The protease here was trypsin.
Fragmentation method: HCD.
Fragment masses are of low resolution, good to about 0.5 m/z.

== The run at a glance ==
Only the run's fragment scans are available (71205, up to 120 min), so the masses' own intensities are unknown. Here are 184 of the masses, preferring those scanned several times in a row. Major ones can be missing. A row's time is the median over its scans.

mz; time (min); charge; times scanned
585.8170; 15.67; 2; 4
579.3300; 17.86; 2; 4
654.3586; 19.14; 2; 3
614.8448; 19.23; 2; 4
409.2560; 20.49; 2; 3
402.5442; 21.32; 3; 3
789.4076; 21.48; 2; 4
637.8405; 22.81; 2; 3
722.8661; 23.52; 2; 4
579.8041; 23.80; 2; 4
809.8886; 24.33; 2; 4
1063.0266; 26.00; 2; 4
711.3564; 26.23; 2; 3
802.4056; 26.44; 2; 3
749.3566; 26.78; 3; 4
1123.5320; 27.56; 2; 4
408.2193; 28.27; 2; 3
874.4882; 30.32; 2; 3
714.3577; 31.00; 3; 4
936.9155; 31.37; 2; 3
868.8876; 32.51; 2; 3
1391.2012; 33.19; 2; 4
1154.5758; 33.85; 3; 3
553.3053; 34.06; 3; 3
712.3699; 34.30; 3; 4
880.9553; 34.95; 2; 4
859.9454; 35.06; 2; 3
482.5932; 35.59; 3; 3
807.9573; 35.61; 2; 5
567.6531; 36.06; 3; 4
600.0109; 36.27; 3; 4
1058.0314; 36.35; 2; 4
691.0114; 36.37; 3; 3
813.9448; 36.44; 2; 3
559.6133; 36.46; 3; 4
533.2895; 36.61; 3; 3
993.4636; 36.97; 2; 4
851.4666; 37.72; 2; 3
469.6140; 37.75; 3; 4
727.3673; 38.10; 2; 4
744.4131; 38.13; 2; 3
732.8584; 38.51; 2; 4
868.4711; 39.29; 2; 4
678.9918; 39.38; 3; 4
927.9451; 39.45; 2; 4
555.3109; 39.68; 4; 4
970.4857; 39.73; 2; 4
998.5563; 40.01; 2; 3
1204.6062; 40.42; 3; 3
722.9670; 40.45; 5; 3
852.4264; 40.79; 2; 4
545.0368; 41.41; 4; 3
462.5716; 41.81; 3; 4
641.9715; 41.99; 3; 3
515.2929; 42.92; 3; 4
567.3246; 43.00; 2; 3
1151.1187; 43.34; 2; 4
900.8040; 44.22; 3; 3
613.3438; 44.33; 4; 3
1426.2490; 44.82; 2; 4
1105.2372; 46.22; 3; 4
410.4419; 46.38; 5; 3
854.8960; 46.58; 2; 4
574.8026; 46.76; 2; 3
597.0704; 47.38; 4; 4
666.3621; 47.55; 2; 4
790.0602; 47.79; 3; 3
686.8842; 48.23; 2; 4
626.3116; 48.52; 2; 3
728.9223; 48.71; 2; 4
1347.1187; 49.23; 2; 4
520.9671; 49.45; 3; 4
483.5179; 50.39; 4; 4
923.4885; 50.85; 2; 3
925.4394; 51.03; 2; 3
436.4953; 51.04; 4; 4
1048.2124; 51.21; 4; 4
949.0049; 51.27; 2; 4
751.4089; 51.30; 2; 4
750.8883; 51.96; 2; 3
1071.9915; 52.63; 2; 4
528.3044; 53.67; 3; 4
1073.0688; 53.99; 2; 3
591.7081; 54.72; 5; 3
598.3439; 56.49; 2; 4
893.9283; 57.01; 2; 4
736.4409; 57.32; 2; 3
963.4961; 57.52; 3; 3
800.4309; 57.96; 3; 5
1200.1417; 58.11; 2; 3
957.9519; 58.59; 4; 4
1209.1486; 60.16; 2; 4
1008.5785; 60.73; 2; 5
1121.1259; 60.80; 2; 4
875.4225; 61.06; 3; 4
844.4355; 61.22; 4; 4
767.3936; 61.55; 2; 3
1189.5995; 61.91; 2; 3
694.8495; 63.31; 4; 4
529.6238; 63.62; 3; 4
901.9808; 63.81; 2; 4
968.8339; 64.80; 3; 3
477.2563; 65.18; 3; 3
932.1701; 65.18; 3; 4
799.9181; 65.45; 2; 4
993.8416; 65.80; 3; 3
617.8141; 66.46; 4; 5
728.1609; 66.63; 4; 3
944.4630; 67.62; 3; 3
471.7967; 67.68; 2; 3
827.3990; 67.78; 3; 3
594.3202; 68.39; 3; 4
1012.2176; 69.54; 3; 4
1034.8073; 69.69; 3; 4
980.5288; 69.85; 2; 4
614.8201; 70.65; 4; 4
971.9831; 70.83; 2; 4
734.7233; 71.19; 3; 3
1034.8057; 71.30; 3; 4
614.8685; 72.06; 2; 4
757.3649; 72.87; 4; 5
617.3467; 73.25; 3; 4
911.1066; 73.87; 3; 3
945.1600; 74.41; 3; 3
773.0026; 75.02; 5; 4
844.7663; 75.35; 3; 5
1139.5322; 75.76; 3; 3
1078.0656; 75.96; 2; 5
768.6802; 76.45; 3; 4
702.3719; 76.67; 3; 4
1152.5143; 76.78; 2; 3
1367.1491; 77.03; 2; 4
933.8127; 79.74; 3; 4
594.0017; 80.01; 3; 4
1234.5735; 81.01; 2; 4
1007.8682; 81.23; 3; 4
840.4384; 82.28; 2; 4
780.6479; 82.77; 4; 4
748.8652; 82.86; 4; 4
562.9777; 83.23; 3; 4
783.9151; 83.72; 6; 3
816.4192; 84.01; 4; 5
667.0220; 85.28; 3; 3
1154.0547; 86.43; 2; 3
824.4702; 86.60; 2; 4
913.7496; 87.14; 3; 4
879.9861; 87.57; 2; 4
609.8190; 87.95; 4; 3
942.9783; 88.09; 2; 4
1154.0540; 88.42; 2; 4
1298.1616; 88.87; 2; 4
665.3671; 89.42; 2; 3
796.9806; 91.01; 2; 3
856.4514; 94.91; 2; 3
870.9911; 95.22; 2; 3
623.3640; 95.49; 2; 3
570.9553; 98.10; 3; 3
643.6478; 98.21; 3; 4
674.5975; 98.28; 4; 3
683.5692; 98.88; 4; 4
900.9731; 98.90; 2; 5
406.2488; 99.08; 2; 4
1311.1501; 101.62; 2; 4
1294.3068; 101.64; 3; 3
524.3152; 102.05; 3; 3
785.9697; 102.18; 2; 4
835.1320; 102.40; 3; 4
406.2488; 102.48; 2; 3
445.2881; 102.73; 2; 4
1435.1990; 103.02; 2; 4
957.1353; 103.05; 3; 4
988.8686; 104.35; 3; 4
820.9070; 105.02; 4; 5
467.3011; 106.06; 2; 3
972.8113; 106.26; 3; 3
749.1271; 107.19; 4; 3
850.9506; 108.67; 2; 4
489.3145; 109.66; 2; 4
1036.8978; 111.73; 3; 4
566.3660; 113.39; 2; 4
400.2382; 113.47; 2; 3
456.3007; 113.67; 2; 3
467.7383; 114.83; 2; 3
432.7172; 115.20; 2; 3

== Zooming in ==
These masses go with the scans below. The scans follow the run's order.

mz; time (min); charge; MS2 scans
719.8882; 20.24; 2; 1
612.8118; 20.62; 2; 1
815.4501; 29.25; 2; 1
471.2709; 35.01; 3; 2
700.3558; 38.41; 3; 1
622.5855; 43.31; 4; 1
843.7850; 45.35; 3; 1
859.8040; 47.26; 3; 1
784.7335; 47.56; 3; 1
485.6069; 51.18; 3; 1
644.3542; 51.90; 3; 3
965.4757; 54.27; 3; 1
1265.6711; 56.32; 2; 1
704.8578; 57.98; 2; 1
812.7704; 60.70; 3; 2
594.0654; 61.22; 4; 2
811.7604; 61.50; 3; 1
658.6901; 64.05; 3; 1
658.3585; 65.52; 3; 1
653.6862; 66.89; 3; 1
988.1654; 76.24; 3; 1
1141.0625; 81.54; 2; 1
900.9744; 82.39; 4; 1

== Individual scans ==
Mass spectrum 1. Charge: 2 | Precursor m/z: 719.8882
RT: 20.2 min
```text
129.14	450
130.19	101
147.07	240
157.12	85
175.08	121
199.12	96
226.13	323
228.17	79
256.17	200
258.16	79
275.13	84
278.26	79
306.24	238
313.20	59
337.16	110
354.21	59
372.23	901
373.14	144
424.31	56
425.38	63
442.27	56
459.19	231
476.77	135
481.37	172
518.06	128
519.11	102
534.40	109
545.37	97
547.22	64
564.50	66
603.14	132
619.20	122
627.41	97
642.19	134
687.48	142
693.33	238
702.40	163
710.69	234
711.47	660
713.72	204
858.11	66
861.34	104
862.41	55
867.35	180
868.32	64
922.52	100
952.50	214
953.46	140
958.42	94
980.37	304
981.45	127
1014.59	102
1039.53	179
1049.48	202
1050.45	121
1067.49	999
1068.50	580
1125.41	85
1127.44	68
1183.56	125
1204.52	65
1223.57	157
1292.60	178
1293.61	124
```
Sequence: RVPGAPDSSLSPQK
Match confidence: very strong, 99%
Fragment annotation:
m/z 129.14: a1 or y1-H2O
m/z 147.07: y1
m/z 228.17: a2
m/z 256.17: b2
m/z 258.16: y2-NH3
m/z 275.13: y2
m/z 354.21: y3-H2O
m/z 372.23: y3
m/z 373.14: y3 M+1
m/z 442.27: y4-NH3
m/z 459.19: y4
m/z 481.37: b5
m/z 534.40: b11++
m/z 693.33: b7
m/z 710.69: precursor-H2O++
m/z 861.34: y8
m/z 862.41: y8 M+1
m/z 867.35: b9
m/z 868.32: b9 M+1
m/z 952.50: a10
m/z 958.42: y9
m/z 980.37: b10
m/z 981.45: b10 M+1
m/z 1039.53: a11
m/z 1049.48: b11-H2O
m/z 1067.49: b11
m/z 1068.50: b11 M+1
m/z 1183.56: y12
m/z 1292.60: b13
m/z 1293.61: b13 M+1

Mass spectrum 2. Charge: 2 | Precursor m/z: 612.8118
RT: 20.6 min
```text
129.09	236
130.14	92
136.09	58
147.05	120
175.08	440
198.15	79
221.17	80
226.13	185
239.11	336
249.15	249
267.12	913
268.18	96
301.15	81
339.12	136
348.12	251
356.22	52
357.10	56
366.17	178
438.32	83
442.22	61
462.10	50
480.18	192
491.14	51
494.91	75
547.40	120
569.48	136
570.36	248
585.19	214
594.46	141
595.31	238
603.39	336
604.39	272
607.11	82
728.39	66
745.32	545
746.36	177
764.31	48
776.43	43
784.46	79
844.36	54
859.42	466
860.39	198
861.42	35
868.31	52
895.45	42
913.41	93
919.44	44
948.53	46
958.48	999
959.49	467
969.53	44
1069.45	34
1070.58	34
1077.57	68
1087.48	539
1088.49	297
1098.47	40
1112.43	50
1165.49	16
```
Sequence: HEVNPQMTLR
Match confidence: very strong, 99%
Fragment annotation:
m/z 175.08: y1
m/z 239.11: a2
m/z 249.15: b2-H2O
m/z 267.12: b2
m/z 348.12: b3-H2O
m/z 366.17: b3
m/z 462.10: b4-H2O
m/z 480.18: b4
m/z 603.39: precursor-H2O++
m/z 728.39: y6-NH3
m/z 745.32: y6
m/z 746.36: y6 M+1
m/z 859.42: y7
m/z 860.39: y7 M+1
m/z 919.44: b8-H2O
m/z 958.48: y8
m/z 959.49: y8 M+1
m/z 1069.45: y9-H2O
m/z 1070.58: y9-NH3
m/z 1087.48: y9
m/z 1088.49: y9 M+1

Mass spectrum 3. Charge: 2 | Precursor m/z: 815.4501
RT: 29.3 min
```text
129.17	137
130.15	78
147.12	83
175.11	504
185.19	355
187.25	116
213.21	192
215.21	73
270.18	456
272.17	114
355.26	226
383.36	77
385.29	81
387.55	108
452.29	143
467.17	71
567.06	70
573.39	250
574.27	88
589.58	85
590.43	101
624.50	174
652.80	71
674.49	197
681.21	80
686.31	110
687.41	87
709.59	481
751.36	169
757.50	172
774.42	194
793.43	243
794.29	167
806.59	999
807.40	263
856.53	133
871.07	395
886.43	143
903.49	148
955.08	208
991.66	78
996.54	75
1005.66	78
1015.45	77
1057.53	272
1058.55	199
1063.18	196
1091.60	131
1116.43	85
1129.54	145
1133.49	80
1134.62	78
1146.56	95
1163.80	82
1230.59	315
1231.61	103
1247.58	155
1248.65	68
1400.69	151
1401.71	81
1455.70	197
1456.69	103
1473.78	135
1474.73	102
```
Sequence: VIGITNEEAISTARR
Match confidence: very strong, 99%
Fragment annotation:
m/z 175.11: y1
m/z 185.19: a2
m/z 213.21: b2
m/z 270.18: b3
m/z 355.26: a4
m/z 383.36: b4
m/z 385.29: y3-NH3
m/z 452.29: y8++
m/z 467.17: b5-NH3
m/z 573.39: y5-NH3
m/z 574.27: y5-NH3 M+1
m/z 590.43: y5
m/z 624.50: y11++
m/z 686.31: y6-NH3
m/z 709.59: y13++
m/z 774.42: y7
m/z 806.59: precursor-H2O++
m/z 856.53: b8
m/z 886.43: y8-NH3
m/z 903.49: y8
m/z 1015.45: y9-NH3
m/z 1129.54: y10-NH3
m/z 1146.56: y10
m/z 1230.59: y11-NH3
m/z 1231.61: y11-NH3 M+1
m/z 1247.58: y11
m/z 1248.65: y11 M+1
m/z 1400.69: y13-NH3
m/z 1401.71: y13-NH3 M+1
m/z 1455.70: b14
m/z 1456.69: b14 M+1

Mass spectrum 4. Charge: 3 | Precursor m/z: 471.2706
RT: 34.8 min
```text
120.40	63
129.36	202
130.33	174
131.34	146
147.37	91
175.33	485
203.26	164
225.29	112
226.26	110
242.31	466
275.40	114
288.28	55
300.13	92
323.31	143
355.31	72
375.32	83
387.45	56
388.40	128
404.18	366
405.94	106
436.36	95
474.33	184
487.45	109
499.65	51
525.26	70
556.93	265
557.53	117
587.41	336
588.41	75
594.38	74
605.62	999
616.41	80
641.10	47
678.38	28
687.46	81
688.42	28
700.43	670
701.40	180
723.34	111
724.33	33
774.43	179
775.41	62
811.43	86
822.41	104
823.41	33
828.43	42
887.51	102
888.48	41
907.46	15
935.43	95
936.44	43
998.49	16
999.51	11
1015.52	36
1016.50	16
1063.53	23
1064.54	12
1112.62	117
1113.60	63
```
Sequence: MAPPQISAEVLKK
Match confidence: very strong, 99%
Fragment annotation:
m/z 147.37: y1
m/z 175.33: a2
m/z 203.26: b2
m/z 275.40: y2
m/z 300.13: b3
m/z 388.40: y3
m/z 404.18: y11+++
m/z 487.45: y4
m/z 525.26: b5
m/z 556.93: y10++
m/z 605.62: y11++
m/z 616.41: y5
m/z 641.10: y12++
m/z 687.46: y6
m/z 688.42: y6 M+1
m/z 774.43: y7
m/z 775.41: y7 M+1
m/z 887.51: y8
m/z 888.48: y8 M+1
m/z 1015.52: y9
m/z 1016.50: y9 M+1
m/z 1112.62: y10
m/z 1113.60: y10 M+1

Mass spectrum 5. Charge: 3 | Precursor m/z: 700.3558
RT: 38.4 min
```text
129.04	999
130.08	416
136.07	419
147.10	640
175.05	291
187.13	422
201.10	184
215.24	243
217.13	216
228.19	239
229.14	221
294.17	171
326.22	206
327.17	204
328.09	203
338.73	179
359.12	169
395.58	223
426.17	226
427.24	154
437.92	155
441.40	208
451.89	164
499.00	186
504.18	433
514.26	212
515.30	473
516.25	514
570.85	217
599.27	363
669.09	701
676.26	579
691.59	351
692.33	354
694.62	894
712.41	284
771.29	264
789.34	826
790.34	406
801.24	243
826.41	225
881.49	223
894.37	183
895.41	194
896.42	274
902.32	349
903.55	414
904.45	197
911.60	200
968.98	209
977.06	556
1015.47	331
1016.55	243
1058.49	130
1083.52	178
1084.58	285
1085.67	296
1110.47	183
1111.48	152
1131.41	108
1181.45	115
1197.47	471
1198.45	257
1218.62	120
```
Sequence: QRYLDLISNDESRNTFK
Match confidence: very strong, 99%
Fragment annotation:
m/z 129.04: y1-H2O
m/z 136.07: imm(Y)
m/z 147.10: y1
m/z 294.17: y2
m/z 338.73: b5++
m/z 441.40: y7++
m/z 451.89: b7++
m/z 499.00: y8++
m/z 599.27: y10++
m/z 676.26: b5
m/z 694.62: precursor-H2O+++
m/z 712.41: y12++
m/z 771.29: b6-H2O
m/z 789.34: b6
m/z 790.34: b6 M+1
m/z 826.41: y14++
m/z 881.49: y7
m/z 894.37: b15-H2O++
m/z 902.32: b7
m/z 903.55: b15++
m/z 977.06: b16++
m/z 1110.47: y9
m/z 1111.48: y9 M+1
m/z 1197.47: y10
m/z 1198.45: y10 M+1
m/z 1218.62: b10

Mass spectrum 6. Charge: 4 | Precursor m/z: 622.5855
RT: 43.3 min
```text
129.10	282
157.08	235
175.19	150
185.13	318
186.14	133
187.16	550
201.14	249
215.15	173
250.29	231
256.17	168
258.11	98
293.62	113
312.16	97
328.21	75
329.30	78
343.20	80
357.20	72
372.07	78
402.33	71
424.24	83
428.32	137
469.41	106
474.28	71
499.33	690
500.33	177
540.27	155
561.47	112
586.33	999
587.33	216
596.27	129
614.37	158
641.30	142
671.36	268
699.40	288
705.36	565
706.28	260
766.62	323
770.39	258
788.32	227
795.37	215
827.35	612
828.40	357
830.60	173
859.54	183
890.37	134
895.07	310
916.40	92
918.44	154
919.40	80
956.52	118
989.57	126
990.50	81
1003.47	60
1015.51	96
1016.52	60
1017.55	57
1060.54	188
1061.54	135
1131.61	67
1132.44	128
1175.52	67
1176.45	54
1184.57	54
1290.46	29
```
Sequence: KTVVADGVGQGYKEVQEISPNLR
Match confidence: very strong, 99%
Fragment annotation:
m/z 157.08: y1-H2O
m/z 175.19: y1
m/z 215.15: b4++
m/z 250.29: b5++ or y4++
m/z 293.62: y5++
m/z 312.16: b3-NH3
m/z 329.30: b3
m/z 402.33: y3
m/z 428.32: b4
m/z 499.33: y4 or b5
m/z 586.33: y5
m/z 587.33: y5 M+1
m/z 614.37: b6
m/z 671.36: b7
m/z 699.40: y6
m/z 766.62: b15++
m/z 770.39: b8
m/z 827.35: b9
m/z 828.40: y7
m/z 830.60: b16++
m/z 859.54: y15++
m/z 895.07: b17++
m/z 956.52: y8
m/z 1175.52: b12
m/z 1176.45: b12 M+1
m/z 1184.57: y10

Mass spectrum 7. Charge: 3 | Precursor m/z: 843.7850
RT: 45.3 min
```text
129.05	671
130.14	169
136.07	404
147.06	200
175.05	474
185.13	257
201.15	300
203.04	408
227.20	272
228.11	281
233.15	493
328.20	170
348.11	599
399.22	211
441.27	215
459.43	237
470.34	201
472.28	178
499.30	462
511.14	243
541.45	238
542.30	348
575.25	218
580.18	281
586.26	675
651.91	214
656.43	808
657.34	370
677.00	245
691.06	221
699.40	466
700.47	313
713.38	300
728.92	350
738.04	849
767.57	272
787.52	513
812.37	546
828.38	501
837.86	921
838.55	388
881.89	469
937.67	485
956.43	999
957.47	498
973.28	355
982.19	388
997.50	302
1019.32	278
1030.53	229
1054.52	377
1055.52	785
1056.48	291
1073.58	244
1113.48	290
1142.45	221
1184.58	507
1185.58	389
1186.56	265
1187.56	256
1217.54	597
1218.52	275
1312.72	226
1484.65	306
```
Sequence: unidentified

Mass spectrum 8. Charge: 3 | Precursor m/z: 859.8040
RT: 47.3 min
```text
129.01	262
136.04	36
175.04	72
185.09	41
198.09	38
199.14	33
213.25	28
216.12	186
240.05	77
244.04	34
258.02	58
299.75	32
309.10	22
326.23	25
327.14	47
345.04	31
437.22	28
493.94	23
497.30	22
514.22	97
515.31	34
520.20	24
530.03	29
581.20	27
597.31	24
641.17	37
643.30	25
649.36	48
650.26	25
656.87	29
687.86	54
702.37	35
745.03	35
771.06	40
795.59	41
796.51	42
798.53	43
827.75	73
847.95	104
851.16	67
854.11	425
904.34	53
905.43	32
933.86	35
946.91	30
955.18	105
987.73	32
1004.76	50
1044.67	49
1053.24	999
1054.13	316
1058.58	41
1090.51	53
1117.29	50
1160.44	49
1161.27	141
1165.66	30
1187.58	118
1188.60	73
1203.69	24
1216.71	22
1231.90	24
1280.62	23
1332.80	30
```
Sequence: EQSKPVTIVGLQPEEGSSIPGIRR
Match confidence: very strong, 99%
Fragment annotation:
m/z 175.04: y1
m/z 240.05: b2-H2O
m/z 258.02: b2
m/z 327.14: b3-H2O
m/z 345.04: b3
m/z 649.36: y12++
m/z 847.95: y16++
m/z 854.11: precursor-H2O+++
m/z 955.18: y18++
m/z 1004.76: y19++
m/z 1053.24: y20++
m/z 1117.29: y21++

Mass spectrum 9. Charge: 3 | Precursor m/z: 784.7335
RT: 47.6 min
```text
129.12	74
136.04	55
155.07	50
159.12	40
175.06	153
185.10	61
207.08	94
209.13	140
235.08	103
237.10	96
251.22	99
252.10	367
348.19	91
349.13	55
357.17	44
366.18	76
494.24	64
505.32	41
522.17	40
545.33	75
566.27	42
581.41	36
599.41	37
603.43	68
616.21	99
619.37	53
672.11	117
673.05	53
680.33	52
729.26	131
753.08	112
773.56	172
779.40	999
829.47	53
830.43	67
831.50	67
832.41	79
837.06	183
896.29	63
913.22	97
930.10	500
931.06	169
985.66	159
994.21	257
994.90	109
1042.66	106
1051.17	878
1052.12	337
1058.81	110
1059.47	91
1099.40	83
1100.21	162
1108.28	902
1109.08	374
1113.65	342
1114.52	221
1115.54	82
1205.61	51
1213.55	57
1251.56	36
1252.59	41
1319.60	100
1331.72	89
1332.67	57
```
Sequence: HNNQGESELIVGNLTLNMGRR
Match confidence: very strong, 99%
Fragment annotation:
m/z 175.06: y1
m/z 235.08: b2-NH3
m/z 252.10: b2
m/z 348.19: b3-H2O
m/z 366.18: b3
m/z 494.24: b4
m/z 505.32: b9++
m/z 566.27: y10++
m/z 616.21: y11++ or y5-NH3
m/z 680.33: b6
m/z 729.26: y13++ or y6-NH3
m/z 829.47: y7-H2O
m/z 830.43: y7-NH3
m/z 837.06: y15++
m/z 896.29: b8
m/z 930.10: y17++
m/z 994.21: y18++
m/z 1051.17: y19++
m/z 1108.28: y20++
m/z 1213.55: y11-NH3

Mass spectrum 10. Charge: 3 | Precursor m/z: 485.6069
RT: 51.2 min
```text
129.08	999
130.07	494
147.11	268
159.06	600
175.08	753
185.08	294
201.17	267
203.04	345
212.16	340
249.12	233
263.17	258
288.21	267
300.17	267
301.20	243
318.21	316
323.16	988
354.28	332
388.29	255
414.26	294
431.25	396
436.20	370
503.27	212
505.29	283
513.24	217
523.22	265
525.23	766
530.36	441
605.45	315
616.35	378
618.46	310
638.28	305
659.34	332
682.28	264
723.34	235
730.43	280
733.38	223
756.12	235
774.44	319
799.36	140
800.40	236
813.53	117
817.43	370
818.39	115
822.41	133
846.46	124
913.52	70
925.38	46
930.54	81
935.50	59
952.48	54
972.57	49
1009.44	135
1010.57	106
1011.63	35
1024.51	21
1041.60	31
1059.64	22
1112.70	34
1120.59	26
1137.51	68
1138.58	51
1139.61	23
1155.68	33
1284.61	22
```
Against scan 4, the neutral mass is about 43.01 Da heavier. Shared peaks include that scan's b2, b5 and y1. Moved by the same mass: that scan's y2 to 318.21, y3 to 431.25, y4 to 530.36, y5 to 659.34, y6 to 730.43.
Sequence: MAPPQISAEVLK(carb)K
Match confidence: strong, 90%
Fragment annotation:
m/z 129.08: y1-H2O
m/z 147.11: y1
m/z 175.08: a2
m/z 185.08: b2-H2O
m/z 203.04: b2
m/z 263.17: b5++
m/z 300.17: b3 or y2-H2O
m/z 318.21: y2
m/z 354.28: b7-H2O++
m/z 414.26: y3-NH3
m/z 431.25: y3
m/z 513.24: b10++ or y4-NH3
m/z 525.23: b5
m/z 530.36: y4
m/z 638.28: b6
m/z 659.34: y5
m/z 730.43: y6
m/z 800.40: y7-NH3
m/z 817.43: y7
m/z 818.39: y7 M+1
m/z 913.52: y8-NH3
m/z 925.38: b9
m/z 930.54: y8
m/z 1024.51: b10
m/z 1041.60: y9-NH3
m/z 1120.59: b11-NH3
m/z 1137.51: b11
m/z 1155.68: y10

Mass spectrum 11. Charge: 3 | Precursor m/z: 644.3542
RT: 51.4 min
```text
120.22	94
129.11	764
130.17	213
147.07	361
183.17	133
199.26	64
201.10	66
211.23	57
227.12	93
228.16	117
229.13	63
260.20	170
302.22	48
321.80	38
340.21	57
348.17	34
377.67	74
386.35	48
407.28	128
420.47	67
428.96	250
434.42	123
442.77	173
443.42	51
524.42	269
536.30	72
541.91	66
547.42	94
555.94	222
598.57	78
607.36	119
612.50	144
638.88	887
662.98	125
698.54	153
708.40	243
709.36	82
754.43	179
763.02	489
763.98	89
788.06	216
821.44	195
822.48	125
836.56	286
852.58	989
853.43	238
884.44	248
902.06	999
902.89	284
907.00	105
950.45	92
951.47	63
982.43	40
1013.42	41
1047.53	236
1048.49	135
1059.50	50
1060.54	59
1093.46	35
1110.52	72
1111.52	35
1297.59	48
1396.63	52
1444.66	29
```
Sequence: KVEERELPELTAEFIK
Match confidence: very strong, 99%
Fragment annotation:
m/z 120.22: imm(F)
m/z 129.11: y1-H2O
m/z 147.07: y1
m/z 211.23: b2-NH3
m/z 228.16: b2
m/z 260.20: y2
m/z 321.80: b5++
m/z 340.21: b3-NH3
m/z 386.35: b6++
m/z 407.28: y3
m/z 442.77: b7++
m/z 524.42: y9++
m/z 536.30: y4
m/z 555.94: b9++
m/z 607.36: y5
m/z 612.50: b10++
m/z 662.98: b11++
m/z 698.54: b12++
m/z 708.40: y6
m/z 709.36: y6 M+1
m/z 763.02: b13++
m/z 788.06: y13++
m/z 821.44: y7
m/z 822.48: y7 M+1
m/z 836.56: b14++
m/z 852.58: y14++
m/z 884.44: b7
m/z 902.06: y15++
m/z 950.45: y8
m/z 951.47: y8 M+1
m/z 1047.53: y9
m/z 1048.49: y9 M+1
m/z 1093.46: b9-NH3
m/z 1110.52: b9
m/z 1111.52: b9 M+1

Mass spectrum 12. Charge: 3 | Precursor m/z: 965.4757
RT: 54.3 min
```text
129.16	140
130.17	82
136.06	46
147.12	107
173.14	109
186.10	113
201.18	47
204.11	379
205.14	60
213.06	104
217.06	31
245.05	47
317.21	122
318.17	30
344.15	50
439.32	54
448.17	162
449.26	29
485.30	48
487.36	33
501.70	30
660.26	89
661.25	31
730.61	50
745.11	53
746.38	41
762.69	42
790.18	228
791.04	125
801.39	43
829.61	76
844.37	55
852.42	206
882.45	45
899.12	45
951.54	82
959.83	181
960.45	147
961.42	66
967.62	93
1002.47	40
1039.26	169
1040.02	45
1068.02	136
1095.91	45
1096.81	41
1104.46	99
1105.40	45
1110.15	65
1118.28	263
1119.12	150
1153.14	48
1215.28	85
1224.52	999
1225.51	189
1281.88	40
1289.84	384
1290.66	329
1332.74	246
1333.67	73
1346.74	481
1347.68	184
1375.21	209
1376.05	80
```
Sequence: SIMELSGRTENNRVVNFEGTPDMIGK
Match confidence: very strong, 99%
Fragment annotation:
m/z 129.16: y1-H2O
m/z 147.12: y1
m/z 173.14: a2
m/z 186.10: y2-H2O
m/z 201.18: b2
m/z 204.11: y2
m/z 317.21: y3
m/z 448.17: y4
m/z 449.26: y4 M+1
m/z 660.26: y6
m/z 801.39: y8-NH3
m/z 951.54: y17-H2O++
m/z 959.83: precursor-H2O+++
m/z 960.45: y17++
m/z 1039.26: b18++
m/z 1068.02: b19++
m/z 1104.46: b10
m/z 1105.40: b10 M+1
m/z 1118.28: b20++
m/z 1215.28: b22-H2O++
m/z 1224.52: b22++
m/z 1289.84: b23++
m/z 1332.74: b12
m/z 1333.67: b12 M+1

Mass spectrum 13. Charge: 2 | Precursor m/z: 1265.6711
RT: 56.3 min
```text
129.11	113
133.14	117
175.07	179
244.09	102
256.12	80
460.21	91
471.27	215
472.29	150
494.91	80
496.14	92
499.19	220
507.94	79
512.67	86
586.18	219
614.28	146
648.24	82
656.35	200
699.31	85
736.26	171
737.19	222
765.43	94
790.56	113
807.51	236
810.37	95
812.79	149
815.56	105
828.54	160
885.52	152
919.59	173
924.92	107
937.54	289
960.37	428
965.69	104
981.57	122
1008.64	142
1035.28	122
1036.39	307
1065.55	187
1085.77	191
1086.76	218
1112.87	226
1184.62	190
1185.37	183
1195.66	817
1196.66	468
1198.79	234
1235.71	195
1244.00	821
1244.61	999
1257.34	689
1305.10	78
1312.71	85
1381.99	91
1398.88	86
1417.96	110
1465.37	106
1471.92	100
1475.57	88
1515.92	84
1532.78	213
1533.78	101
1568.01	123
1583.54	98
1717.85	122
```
Compared with scan 6, this peptide measures about 43.01 Da heavier. Recurring here: that scan's y1, y5, y6, y7 and y10. Shifted by that mass: that scan's b4 to 471.27.
Sequence: K(carb)TVVADGVGQGYKEVQEISPNLR
Match confidence: strong, 85%
Next best: something else (very weak, 15%)
Fragment annotation:
m/z 175.07: y1
m/z 256.12: b2-NH3
m/z 471.27: b4
m/z 499.19: y4
m/z 586.18: y5
m/z 699.31: y6
m/z 810.37: y7-H2O
m/z 828.54: y7
m/z 937.54: y17++
m/z 981.57: b10-NH3
m/z 1184.62: y10
m/z 1312.71: y11
m/z 1475.57: b14 or y12
m/z 1532.78: y13
m/z 1533.78: y13 M+1
m/z 1717.85: y15

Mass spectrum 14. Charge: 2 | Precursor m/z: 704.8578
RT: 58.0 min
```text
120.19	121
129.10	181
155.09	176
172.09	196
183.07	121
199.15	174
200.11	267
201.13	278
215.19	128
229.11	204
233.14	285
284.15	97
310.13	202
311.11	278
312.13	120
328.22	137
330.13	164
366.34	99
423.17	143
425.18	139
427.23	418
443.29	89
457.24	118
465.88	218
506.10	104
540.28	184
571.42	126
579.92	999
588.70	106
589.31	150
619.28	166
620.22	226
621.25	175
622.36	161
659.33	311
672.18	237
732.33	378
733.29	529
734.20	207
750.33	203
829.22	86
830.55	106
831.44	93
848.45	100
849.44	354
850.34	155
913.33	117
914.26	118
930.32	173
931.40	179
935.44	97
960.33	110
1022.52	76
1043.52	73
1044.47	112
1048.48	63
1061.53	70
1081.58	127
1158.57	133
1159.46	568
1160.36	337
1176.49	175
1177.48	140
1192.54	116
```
Sequence: QAQDGHLPTLDLT
Match confidence: very strong, 99%
Fragment annotation:
m/z 120.19: y1
m/z 172.09: a2
m/z 183.07: b2-NH3
m/z 200.11: b2
m/z 233.14: y2
m/z 310.13: b3-H2O
m/z 311.11: b3-NH3
m/z 328.22: b3
m/z 330.13: y3-H2O
m/z 425.18: b4-H2O
m/z 443.29: b4 or y4-H2O
m/z 579.92: b11-H2O++
m/z 619.28: b6-H2O
m/z 620.22: b6-NH3
m/z 659.33: y6
m/z 732.33: b7-H2O
m/z 733.29: b7-NH3
m/z 734.20: b7-NH3 M+1
m/z 750.33: b7
m/z 931.40: b9-NH3
m/z 1043.52: b10-H2O
m/z 1044.47: b10-NH3
m/z 1061.53: b10
m/z 1081.58: y10
m/z 1158.57: b11-H2O
m/z 1159.46: b11-NH3
m/z 1160.36: b11-NH3 M+1
m/z 1176.49: b11
m/z 1177.48: b11 M+1
m/z 1192.54: y11-NH3

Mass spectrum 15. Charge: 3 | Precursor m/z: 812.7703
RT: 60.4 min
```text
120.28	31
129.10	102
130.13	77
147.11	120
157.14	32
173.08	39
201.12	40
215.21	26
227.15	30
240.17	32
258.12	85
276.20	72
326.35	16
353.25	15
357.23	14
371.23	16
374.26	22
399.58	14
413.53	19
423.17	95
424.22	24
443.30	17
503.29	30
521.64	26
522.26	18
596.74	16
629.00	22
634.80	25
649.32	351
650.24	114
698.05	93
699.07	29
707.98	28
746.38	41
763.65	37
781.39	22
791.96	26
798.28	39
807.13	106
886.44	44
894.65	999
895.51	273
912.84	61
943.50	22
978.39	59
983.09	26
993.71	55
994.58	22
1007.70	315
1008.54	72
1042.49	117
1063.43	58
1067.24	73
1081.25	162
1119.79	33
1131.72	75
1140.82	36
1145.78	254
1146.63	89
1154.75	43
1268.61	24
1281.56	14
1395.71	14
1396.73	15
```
Sequence: RKPTMLVTDLTLRFDPEFEK
Match confidence: very strong, 99%
Fragment annotation:
m/z 129.10: a1 or y1-H2O
m/z 147.11: y1
m/z 258.12: y2-H2O
m/z 276.20: y2
m/z 423.17: y3
m/z 424.22: y3 M+1
m/z 649.32: y5
m/z 650.24: y5 M+1
m/z 698.05: y11++
m/z 763.65: b13++
m/z 807.13: precursor-H2O+++
m/z 894.65: b15++
m/z 943.50: b16++
m/z 1007.70: b17++
m/z 1042.49: b9
m/z 1081.25: b18++
m/z 1131.72: y19-H2O++
m/z 1140.82: y19++
m/z 1145.78: b19++
m/z 1281.56: y10

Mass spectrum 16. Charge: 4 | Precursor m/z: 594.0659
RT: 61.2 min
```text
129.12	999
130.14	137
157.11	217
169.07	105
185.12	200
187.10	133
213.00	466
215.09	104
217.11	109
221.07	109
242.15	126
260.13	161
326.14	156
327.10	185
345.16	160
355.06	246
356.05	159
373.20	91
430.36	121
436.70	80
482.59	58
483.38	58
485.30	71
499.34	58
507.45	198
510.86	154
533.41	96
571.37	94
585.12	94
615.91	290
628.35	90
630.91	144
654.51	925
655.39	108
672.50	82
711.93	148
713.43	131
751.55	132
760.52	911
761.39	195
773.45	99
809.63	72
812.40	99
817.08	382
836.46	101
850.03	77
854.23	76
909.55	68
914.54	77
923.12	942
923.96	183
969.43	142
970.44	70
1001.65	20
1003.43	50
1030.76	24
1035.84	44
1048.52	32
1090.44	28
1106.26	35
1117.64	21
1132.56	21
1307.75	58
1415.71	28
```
Sequence: GVGN(deam)SIPDIPDPVARHTTDGLLK
Match confidence: weak, 40%
Next best: something else (weak, 60%)
Fragment annotation:
m/z 129.12: a2 or y1-H2O
m/z 157.11: b2
m/z 187.10: y3++
m/z 242.15: y2-H2O
m/z 260.13: y2
m/z 373.20: y3
m/z 430.36: y4
m/z 436.70: y12+++
m/z 507.45: y14+++
m/z 615.91: y17+++
m/z 628.35: y6-H2O
m/z 654.51: y12++
m/z 711.93: y13++
m/z 713.43: a8
m/z 751.55: y14-H2O++
m/z 760.52: y14++
m/z 817.08: y15++
m/z 836.46: b9-H2O
m/z 854.23: b9
m/z 923.12: y17++
m/z 1307.75: y12

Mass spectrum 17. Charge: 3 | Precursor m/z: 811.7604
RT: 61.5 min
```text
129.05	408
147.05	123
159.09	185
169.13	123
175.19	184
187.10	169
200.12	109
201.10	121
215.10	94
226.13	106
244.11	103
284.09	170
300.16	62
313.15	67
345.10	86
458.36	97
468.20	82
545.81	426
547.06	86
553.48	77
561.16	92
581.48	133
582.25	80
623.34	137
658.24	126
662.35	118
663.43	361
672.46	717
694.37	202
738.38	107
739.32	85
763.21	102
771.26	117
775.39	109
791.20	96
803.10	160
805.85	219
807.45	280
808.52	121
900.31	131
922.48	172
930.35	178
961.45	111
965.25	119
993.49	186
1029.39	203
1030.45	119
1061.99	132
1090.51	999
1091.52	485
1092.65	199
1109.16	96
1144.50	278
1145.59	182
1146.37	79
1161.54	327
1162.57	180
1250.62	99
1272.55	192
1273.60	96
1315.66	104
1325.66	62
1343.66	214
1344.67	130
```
Sequence: VSTVRDIEEDKAPADLASTFLR
Match confidence: very strong, 99%
Fragment annotation:
m/z 159.09: a2
m/z 169.13: b2-H2O
m/z 175.19: y1
m/z 187.10: b2
m/z 545.81: y10++
m/z 581.48: y11++
m/z 623.34: y5
m/z 658.24: b6
m/z 663.43: b12-H2O++
m/z 672.46: b12++
m/z 694.37: y6
m/z 771.26: b7
m/z 807.45: y7
m/z 808.52: y7 M+1
m/z 900.31: b8
m/z 922.48: y8
m/z 993.49: y9
m/z 1029.39: b9
m/z 1030.45: b9 M+1
m/z 1090.51: y10
m/z 1091.52: y10 M+1
m/z 1144.50: b10
m/z 1145.59: b10 M+1
m/z 1161.54: y11
m/z 1162.57: y11 M+1
m/z 1272.55: b11
m/z 1273.60: b11 M+1
m/z 1325.66: b12-H2O
m/z 1343.66: b12
m/z 1344.67: b12 M+1

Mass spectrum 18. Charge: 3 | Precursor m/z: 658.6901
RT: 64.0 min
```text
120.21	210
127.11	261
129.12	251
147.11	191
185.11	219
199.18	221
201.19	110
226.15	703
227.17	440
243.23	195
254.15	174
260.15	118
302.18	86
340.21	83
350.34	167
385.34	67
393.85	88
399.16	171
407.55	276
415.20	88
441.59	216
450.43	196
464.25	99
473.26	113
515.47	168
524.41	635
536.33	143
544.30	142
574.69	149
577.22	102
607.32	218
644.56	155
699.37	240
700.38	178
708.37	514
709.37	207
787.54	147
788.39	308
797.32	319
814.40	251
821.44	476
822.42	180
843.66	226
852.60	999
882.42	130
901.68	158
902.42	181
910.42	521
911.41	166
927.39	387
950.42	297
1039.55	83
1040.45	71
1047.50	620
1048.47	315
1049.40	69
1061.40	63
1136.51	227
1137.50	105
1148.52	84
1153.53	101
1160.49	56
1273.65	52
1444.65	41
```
Relative to scan 11, the neutral mass is about 43.01 Da heavier. Shared peaks include that scan's y6, y7, y8, y9, y9++, y13++, y14++ and y15++. Moved by the same mass, divided by the ion's charge: that scan's b7 to 927.39, b7++ to 464.25, b9 to 1153.53, b9++ to 577.22.
Sequence: K(carb)VEERELPELTAEFIK
Match confidence: strong, 85%
Next best: something else (very weak, 15%)
Fragment annotation:
m/z 129.12: y1-H2O
m/z 147.11: y1
m/z 243.23: a2 or y2-NH3
m/z 254.15: b2-NH3
m/z 260.15: y2
m/z 385.34: b9+++
m/z 464.25: b7++
m/z 515.47: y9-H2O++
m/z 524.41: y9++
m/z 536.33: y4
m/z 577.22: b9++
m/z 607.32: y5
m/z 708.37: y6
m/z 709.37: y6 M+1
m/z 788.39: y13++
m/z 797.32: b6-NH3
m/z 814.40: b6
m/z 821.44: y7
m/z 822.42: y7 M+1
m/z 852.60: y14++
m/z 902.42: y15++
m/z 910.42: b7-NH3
m/z 911.41: b7-NH3 M+1
m/z 927.39: b7
m/z 950.42: y8
m/z 1047.50: y9
m/z 1048.47: y9 M+1
m/z 1136.51: b9-NH3
m/z 1137.50: b9-NH3 M+1
m/z 1153.53: b9
m/z 1160.49: y10

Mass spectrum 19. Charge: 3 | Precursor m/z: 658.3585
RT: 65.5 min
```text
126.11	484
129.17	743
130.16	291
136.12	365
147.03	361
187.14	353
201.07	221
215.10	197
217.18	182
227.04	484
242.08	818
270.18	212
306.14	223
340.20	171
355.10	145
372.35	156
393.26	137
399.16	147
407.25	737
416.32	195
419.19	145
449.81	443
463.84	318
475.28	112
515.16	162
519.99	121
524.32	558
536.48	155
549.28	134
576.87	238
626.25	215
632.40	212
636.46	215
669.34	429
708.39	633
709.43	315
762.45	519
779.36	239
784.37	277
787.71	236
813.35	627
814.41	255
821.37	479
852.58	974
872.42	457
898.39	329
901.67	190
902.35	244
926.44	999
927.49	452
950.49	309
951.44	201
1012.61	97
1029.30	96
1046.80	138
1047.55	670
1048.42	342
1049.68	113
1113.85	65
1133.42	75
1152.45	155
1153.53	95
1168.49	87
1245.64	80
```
Relative to scan 11, this peptide measures about 42.01 Da heavier. Shared peaks include scan 11's y6, y7, y8, y9, y9++, y13++, y14++ and y15++. Shifted by that mass, divided by the ion's charge: scan 11's b2 to 270.18, b7 to 926.44, b7++ to 463.84, b9 to 1152.45, b9++ to 576.87.
Sequence: K(ac)VEERELPELTAEFIK
Match confidence: strong, 90%
Fragment annotation:
m/z 147.03: y1
m/z 242.08: a2 or y2-H2O
m/z 270.18: b2
m/z 399.16: b3
m/z 407.25: y3
m/z 463.84: b7++
m/z 524.32: y9++
m/z 576.87: b9++
m/z 636.46: y11-H2O++
m/z 708.39: y6
m/z 709.43: y6 M+1
m/z 784.37: b13++
m/z 787.71: y13++
m/z 813.35: b6
m/z 814.41: b6 M+1
m/z 821.37: y7
m/z 852.58: y14++
m/z 902.35: y15++
m/z 926.44: b7
m/z 927.49: b7 M+1
m/z 950.49: y8
m/z 951.44: y8 M+1
m/z 1047.55: y9
m/z 1048.42: y9 M+1
m/z 1152.45: b9
m/z 1153.53: b9 M+1

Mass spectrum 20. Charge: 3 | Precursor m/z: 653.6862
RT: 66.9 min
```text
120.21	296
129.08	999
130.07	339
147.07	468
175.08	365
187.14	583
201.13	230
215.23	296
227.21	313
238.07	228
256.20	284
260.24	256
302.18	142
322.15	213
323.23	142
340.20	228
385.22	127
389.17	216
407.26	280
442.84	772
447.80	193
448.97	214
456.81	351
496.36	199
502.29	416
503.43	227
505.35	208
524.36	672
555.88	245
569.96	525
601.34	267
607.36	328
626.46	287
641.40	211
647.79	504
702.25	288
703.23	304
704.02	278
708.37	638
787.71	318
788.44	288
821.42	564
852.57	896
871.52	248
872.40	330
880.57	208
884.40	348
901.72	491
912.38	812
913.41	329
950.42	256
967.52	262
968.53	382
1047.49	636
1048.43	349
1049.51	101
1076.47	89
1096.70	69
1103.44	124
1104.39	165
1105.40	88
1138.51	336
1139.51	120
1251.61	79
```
Compared with scan 11, this peptide measures about 28.00 Da heavier. Shared peaks include scan 11's y6, y7, y8, y9, y9++, y13++, y14++ and y15++. Shifted by that mass, divided by the ion's charge: scan 11's b2 to 256.20, b7 to 912.38, b7++ to 456.81, b9 to 1138.51, b9++ to 569.96.
Sequence: (fo)-KVEERELPELTAEFIK
Match confidence: moderate, 65%
Next best: K(fo)VEERELPELTAEFIK (very weak, 5%); something else (very weak, 30%)
Fragment annotation under the best match:
m/z 129.08: a1 or y1-H2O
m/z 147.07: y1
m/z 238.07: b2-H2O
m/z 256.20: b2
m/z 260.24: y2
m/z 385.22: b3
m/z 389.17: y3-H2O
m/z 407.26: y3
m/z 456.81: b7++
m/z 496.36: b8-H2O++
m/z 505.35: b8++
m/z 524.36: y9++
m/z 569.96: b9++
m/z 607.36: y5
m/z 626.46: b10++
m/z 647.79: precursor-H2O+++
m/z 708.37: y6
m/z 787.71: y13++
m/z 821.42: y7
m/z 852.57: y14++
m/z 901.72: y15++
m/z 912.38: b7
m/z 913.41: b7 M+1
m/z 950.42: y8
m/z 1047.49: y9
m/z 1048.43: y9 M+1
m/z 1138.51: b9
m/z 1139.51: b9 M+1
m/z 1251.61: b10

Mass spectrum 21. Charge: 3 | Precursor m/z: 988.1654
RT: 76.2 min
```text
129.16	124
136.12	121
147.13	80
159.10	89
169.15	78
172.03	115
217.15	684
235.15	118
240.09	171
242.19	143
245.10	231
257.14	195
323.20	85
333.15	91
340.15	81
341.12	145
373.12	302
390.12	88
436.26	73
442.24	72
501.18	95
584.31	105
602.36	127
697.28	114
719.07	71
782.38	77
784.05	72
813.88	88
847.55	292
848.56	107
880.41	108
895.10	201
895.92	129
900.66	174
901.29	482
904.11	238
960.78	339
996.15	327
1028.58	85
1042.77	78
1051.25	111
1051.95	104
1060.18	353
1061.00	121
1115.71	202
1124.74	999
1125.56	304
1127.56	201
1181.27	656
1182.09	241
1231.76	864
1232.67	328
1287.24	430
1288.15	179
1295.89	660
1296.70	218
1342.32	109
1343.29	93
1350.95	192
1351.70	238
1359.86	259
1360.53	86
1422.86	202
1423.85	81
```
Sequence: MLQQTIEQALLEQGRITEKTNQNFE
Match confidence: very strong, 99%
Fragment annotation:
m/z 217.15: a2
m/z 245.10: b2
m/z 373.12: b3
m/z 501.18: b4
m/z 584.31: b5-H2O
m/z 602.36: b5
m/z 697.28: b6-H2O
m/z 719.07: y12++
m/z 847.55: y14++
m/z 880.41: y7
m/z 895.10: y15-H2O++
m/z 904.11: y15++
m/z 960.78: y16++
m/z 996.15: y17++
m/z 1051.25: y18-H2O++
m/z 1060.18: y18++
m/z 1115.71: y19-H2O++
m/z 1124.74: y19++
m/z 1181.27: y20++
m/z 1231.76: y21++
m/z 1295.89: y22++
m/z 1359.86: y23++

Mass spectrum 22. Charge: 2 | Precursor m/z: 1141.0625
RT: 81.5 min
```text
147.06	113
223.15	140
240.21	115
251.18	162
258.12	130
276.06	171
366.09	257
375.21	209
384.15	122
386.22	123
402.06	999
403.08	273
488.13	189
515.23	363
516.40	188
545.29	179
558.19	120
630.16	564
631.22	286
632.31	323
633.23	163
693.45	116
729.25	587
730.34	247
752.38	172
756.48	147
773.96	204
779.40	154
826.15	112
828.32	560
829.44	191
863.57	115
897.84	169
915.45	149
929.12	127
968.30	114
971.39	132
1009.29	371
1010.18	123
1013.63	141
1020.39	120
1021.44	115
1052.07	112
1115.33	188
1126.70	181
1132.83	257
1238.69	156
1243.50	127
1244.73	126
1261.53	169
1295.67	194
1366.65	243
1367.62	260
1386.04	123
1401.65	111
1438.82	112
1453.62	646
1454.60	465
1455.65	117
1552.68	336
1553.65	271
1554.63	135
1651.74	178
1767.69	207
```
Sequence: TYHLDVVSAEQQMFSGLVEK
Match confidence: very strong, 99%
Fragment annotation:
m/z 147.06: y1
m/z 276.06: y2
m/z 375.21: y3
m/z 384.15: b3-H2O
m/z 402.06: b3
m/z 403.08: b3 M+1
m/z 488.13: y4
m/z 515.23: b4
m/z 545.29: y5
m/z 558.19: b10++
m/z 630.16: b5
m/z 631.22: b5 M+1
m/z 632.31: y6
m/z 633.23: y6 M+1
m/z 729.25: b6
m/z 730.34: b6 M+1
m/z 779.40: y7
m/z 828.32: b7
m/z 829.44: b7 M+1
m/z 915.45: b8
m/z 1009.29: y18++
m/z 1020.39: y9-H2O
m/z 1115.33: b10
m/z 1243.50: b11
m/z 1295.67: y11
m/z 1366.65: y12
m/z 1367.62: y12 M+1
m/z 1453.62: y13
m/z 1454.60: y13 M+1
m/z 1552.68: y14
m/z 1553.65: y14 M+1
m/z 1651.74: y15

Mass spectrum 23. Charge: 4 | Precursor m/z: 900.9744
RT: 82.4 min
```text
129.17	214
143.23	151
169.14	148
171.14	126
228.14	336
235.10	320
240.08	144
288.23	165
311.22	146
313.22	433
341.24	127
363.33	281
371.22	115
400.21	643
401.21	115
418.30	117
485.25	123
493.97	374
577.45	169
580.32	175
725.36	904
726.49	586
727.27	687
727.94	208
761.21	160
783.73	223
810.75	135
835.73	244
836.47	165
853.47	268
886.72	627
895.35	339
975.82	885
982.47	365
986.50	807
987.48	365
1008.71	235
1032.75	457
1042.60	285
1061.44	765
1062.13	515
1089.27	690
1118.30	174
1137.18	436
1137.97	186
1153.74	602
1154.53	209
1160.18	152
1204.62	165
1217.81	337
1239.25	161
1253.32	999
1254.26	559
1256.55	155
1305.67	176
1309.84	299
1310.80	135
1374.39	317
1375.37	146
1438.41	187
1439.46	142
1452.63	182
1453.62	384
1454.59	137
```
Sequence: AAIDQQLREAGVEEQGRVLIEQAIEQPLDPQR with an M+1 precursor
Match confidence: strong, 90%
Fragment annotation:
m/z 143.23: b2
m/z 228.14: a3
m/z 363.33: y6++
m/z 371.22: b4
m/z 400.21: y3
m/z 401.21: y3 M+1
m/z 577.45: b11++
m/z 725.36: y6
m/z 783.73: y20+++
m/z 835.73: y22+++ or b23+++
m/z 836.47: y7-NH3
m/z 853.47: y7
m/z 975.82: b18++
m/z 982.47: y8
m/z 1032.75: b19++
m/z 1089.27: b20++
m/z 1153.74: b21++ or b11
m/z 1217.81: b22++
m/z 1253.32: b23++
m/z 1309.84: b24++
m/z 1374.39: b25++
m/z 1438.41: b26++

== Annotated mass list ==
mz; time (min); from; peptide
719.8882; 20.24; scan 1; RVPGAPDSSLSPQK
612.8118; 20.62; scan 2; HEVNPQMTLR
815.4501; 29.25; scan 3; VIGITNEEAISTARR
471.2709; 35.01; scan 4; MAPPQISAEVLKK
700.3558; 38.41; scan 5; QRYLDLISNDESRNTFK
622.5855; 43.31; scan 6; KTVVADGVGQGYKEVQEISPNLR
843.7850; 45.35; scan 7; unlabelled
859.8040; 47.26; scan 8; EQSKPVTIVGLQPEEGSSIPGIRR
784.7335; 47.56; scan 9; HNNQGESELIVGNLTLNMGRR
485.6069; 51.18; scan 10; MAPPQISAEVLK(carb)K
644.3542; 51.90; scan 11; KVEERELPELTAEFIK
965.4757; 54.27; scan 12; SIMELSGRTENNRVVNFEGTPDMIGK
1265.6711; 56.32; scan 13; K(carb)TVVADGVGQGYKEVQEISPNLR
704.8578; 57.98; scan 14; QAQDGHLPTLDLT
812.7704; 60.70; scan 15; RKPTMLVTDLTLRFDPEFEK
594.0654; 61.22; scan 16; GVGN(deam)SIPDIPDPVARHTTDGLLK (only a guess)
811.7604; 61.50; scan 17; VSTVRDIEEDKAPADLASTFLR
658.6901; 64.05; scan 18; K(carb)VEERELPELTAEFIK
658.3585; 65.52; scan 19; K(ac)VEERELPELTAEFIK
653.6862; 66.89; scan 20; (fo)-KVEERELPELTAEFIK (uncertain)
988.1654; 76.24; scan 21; MLQQTIEQALLEQGRITEKTNQNFE
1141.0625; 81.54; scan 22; TYHLDVVSAEQQMFSGLVEK
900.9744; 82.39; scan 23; AAIDQQLREAGVEEQGRVLIEQAIEQPLDPQR with an M+1 precursor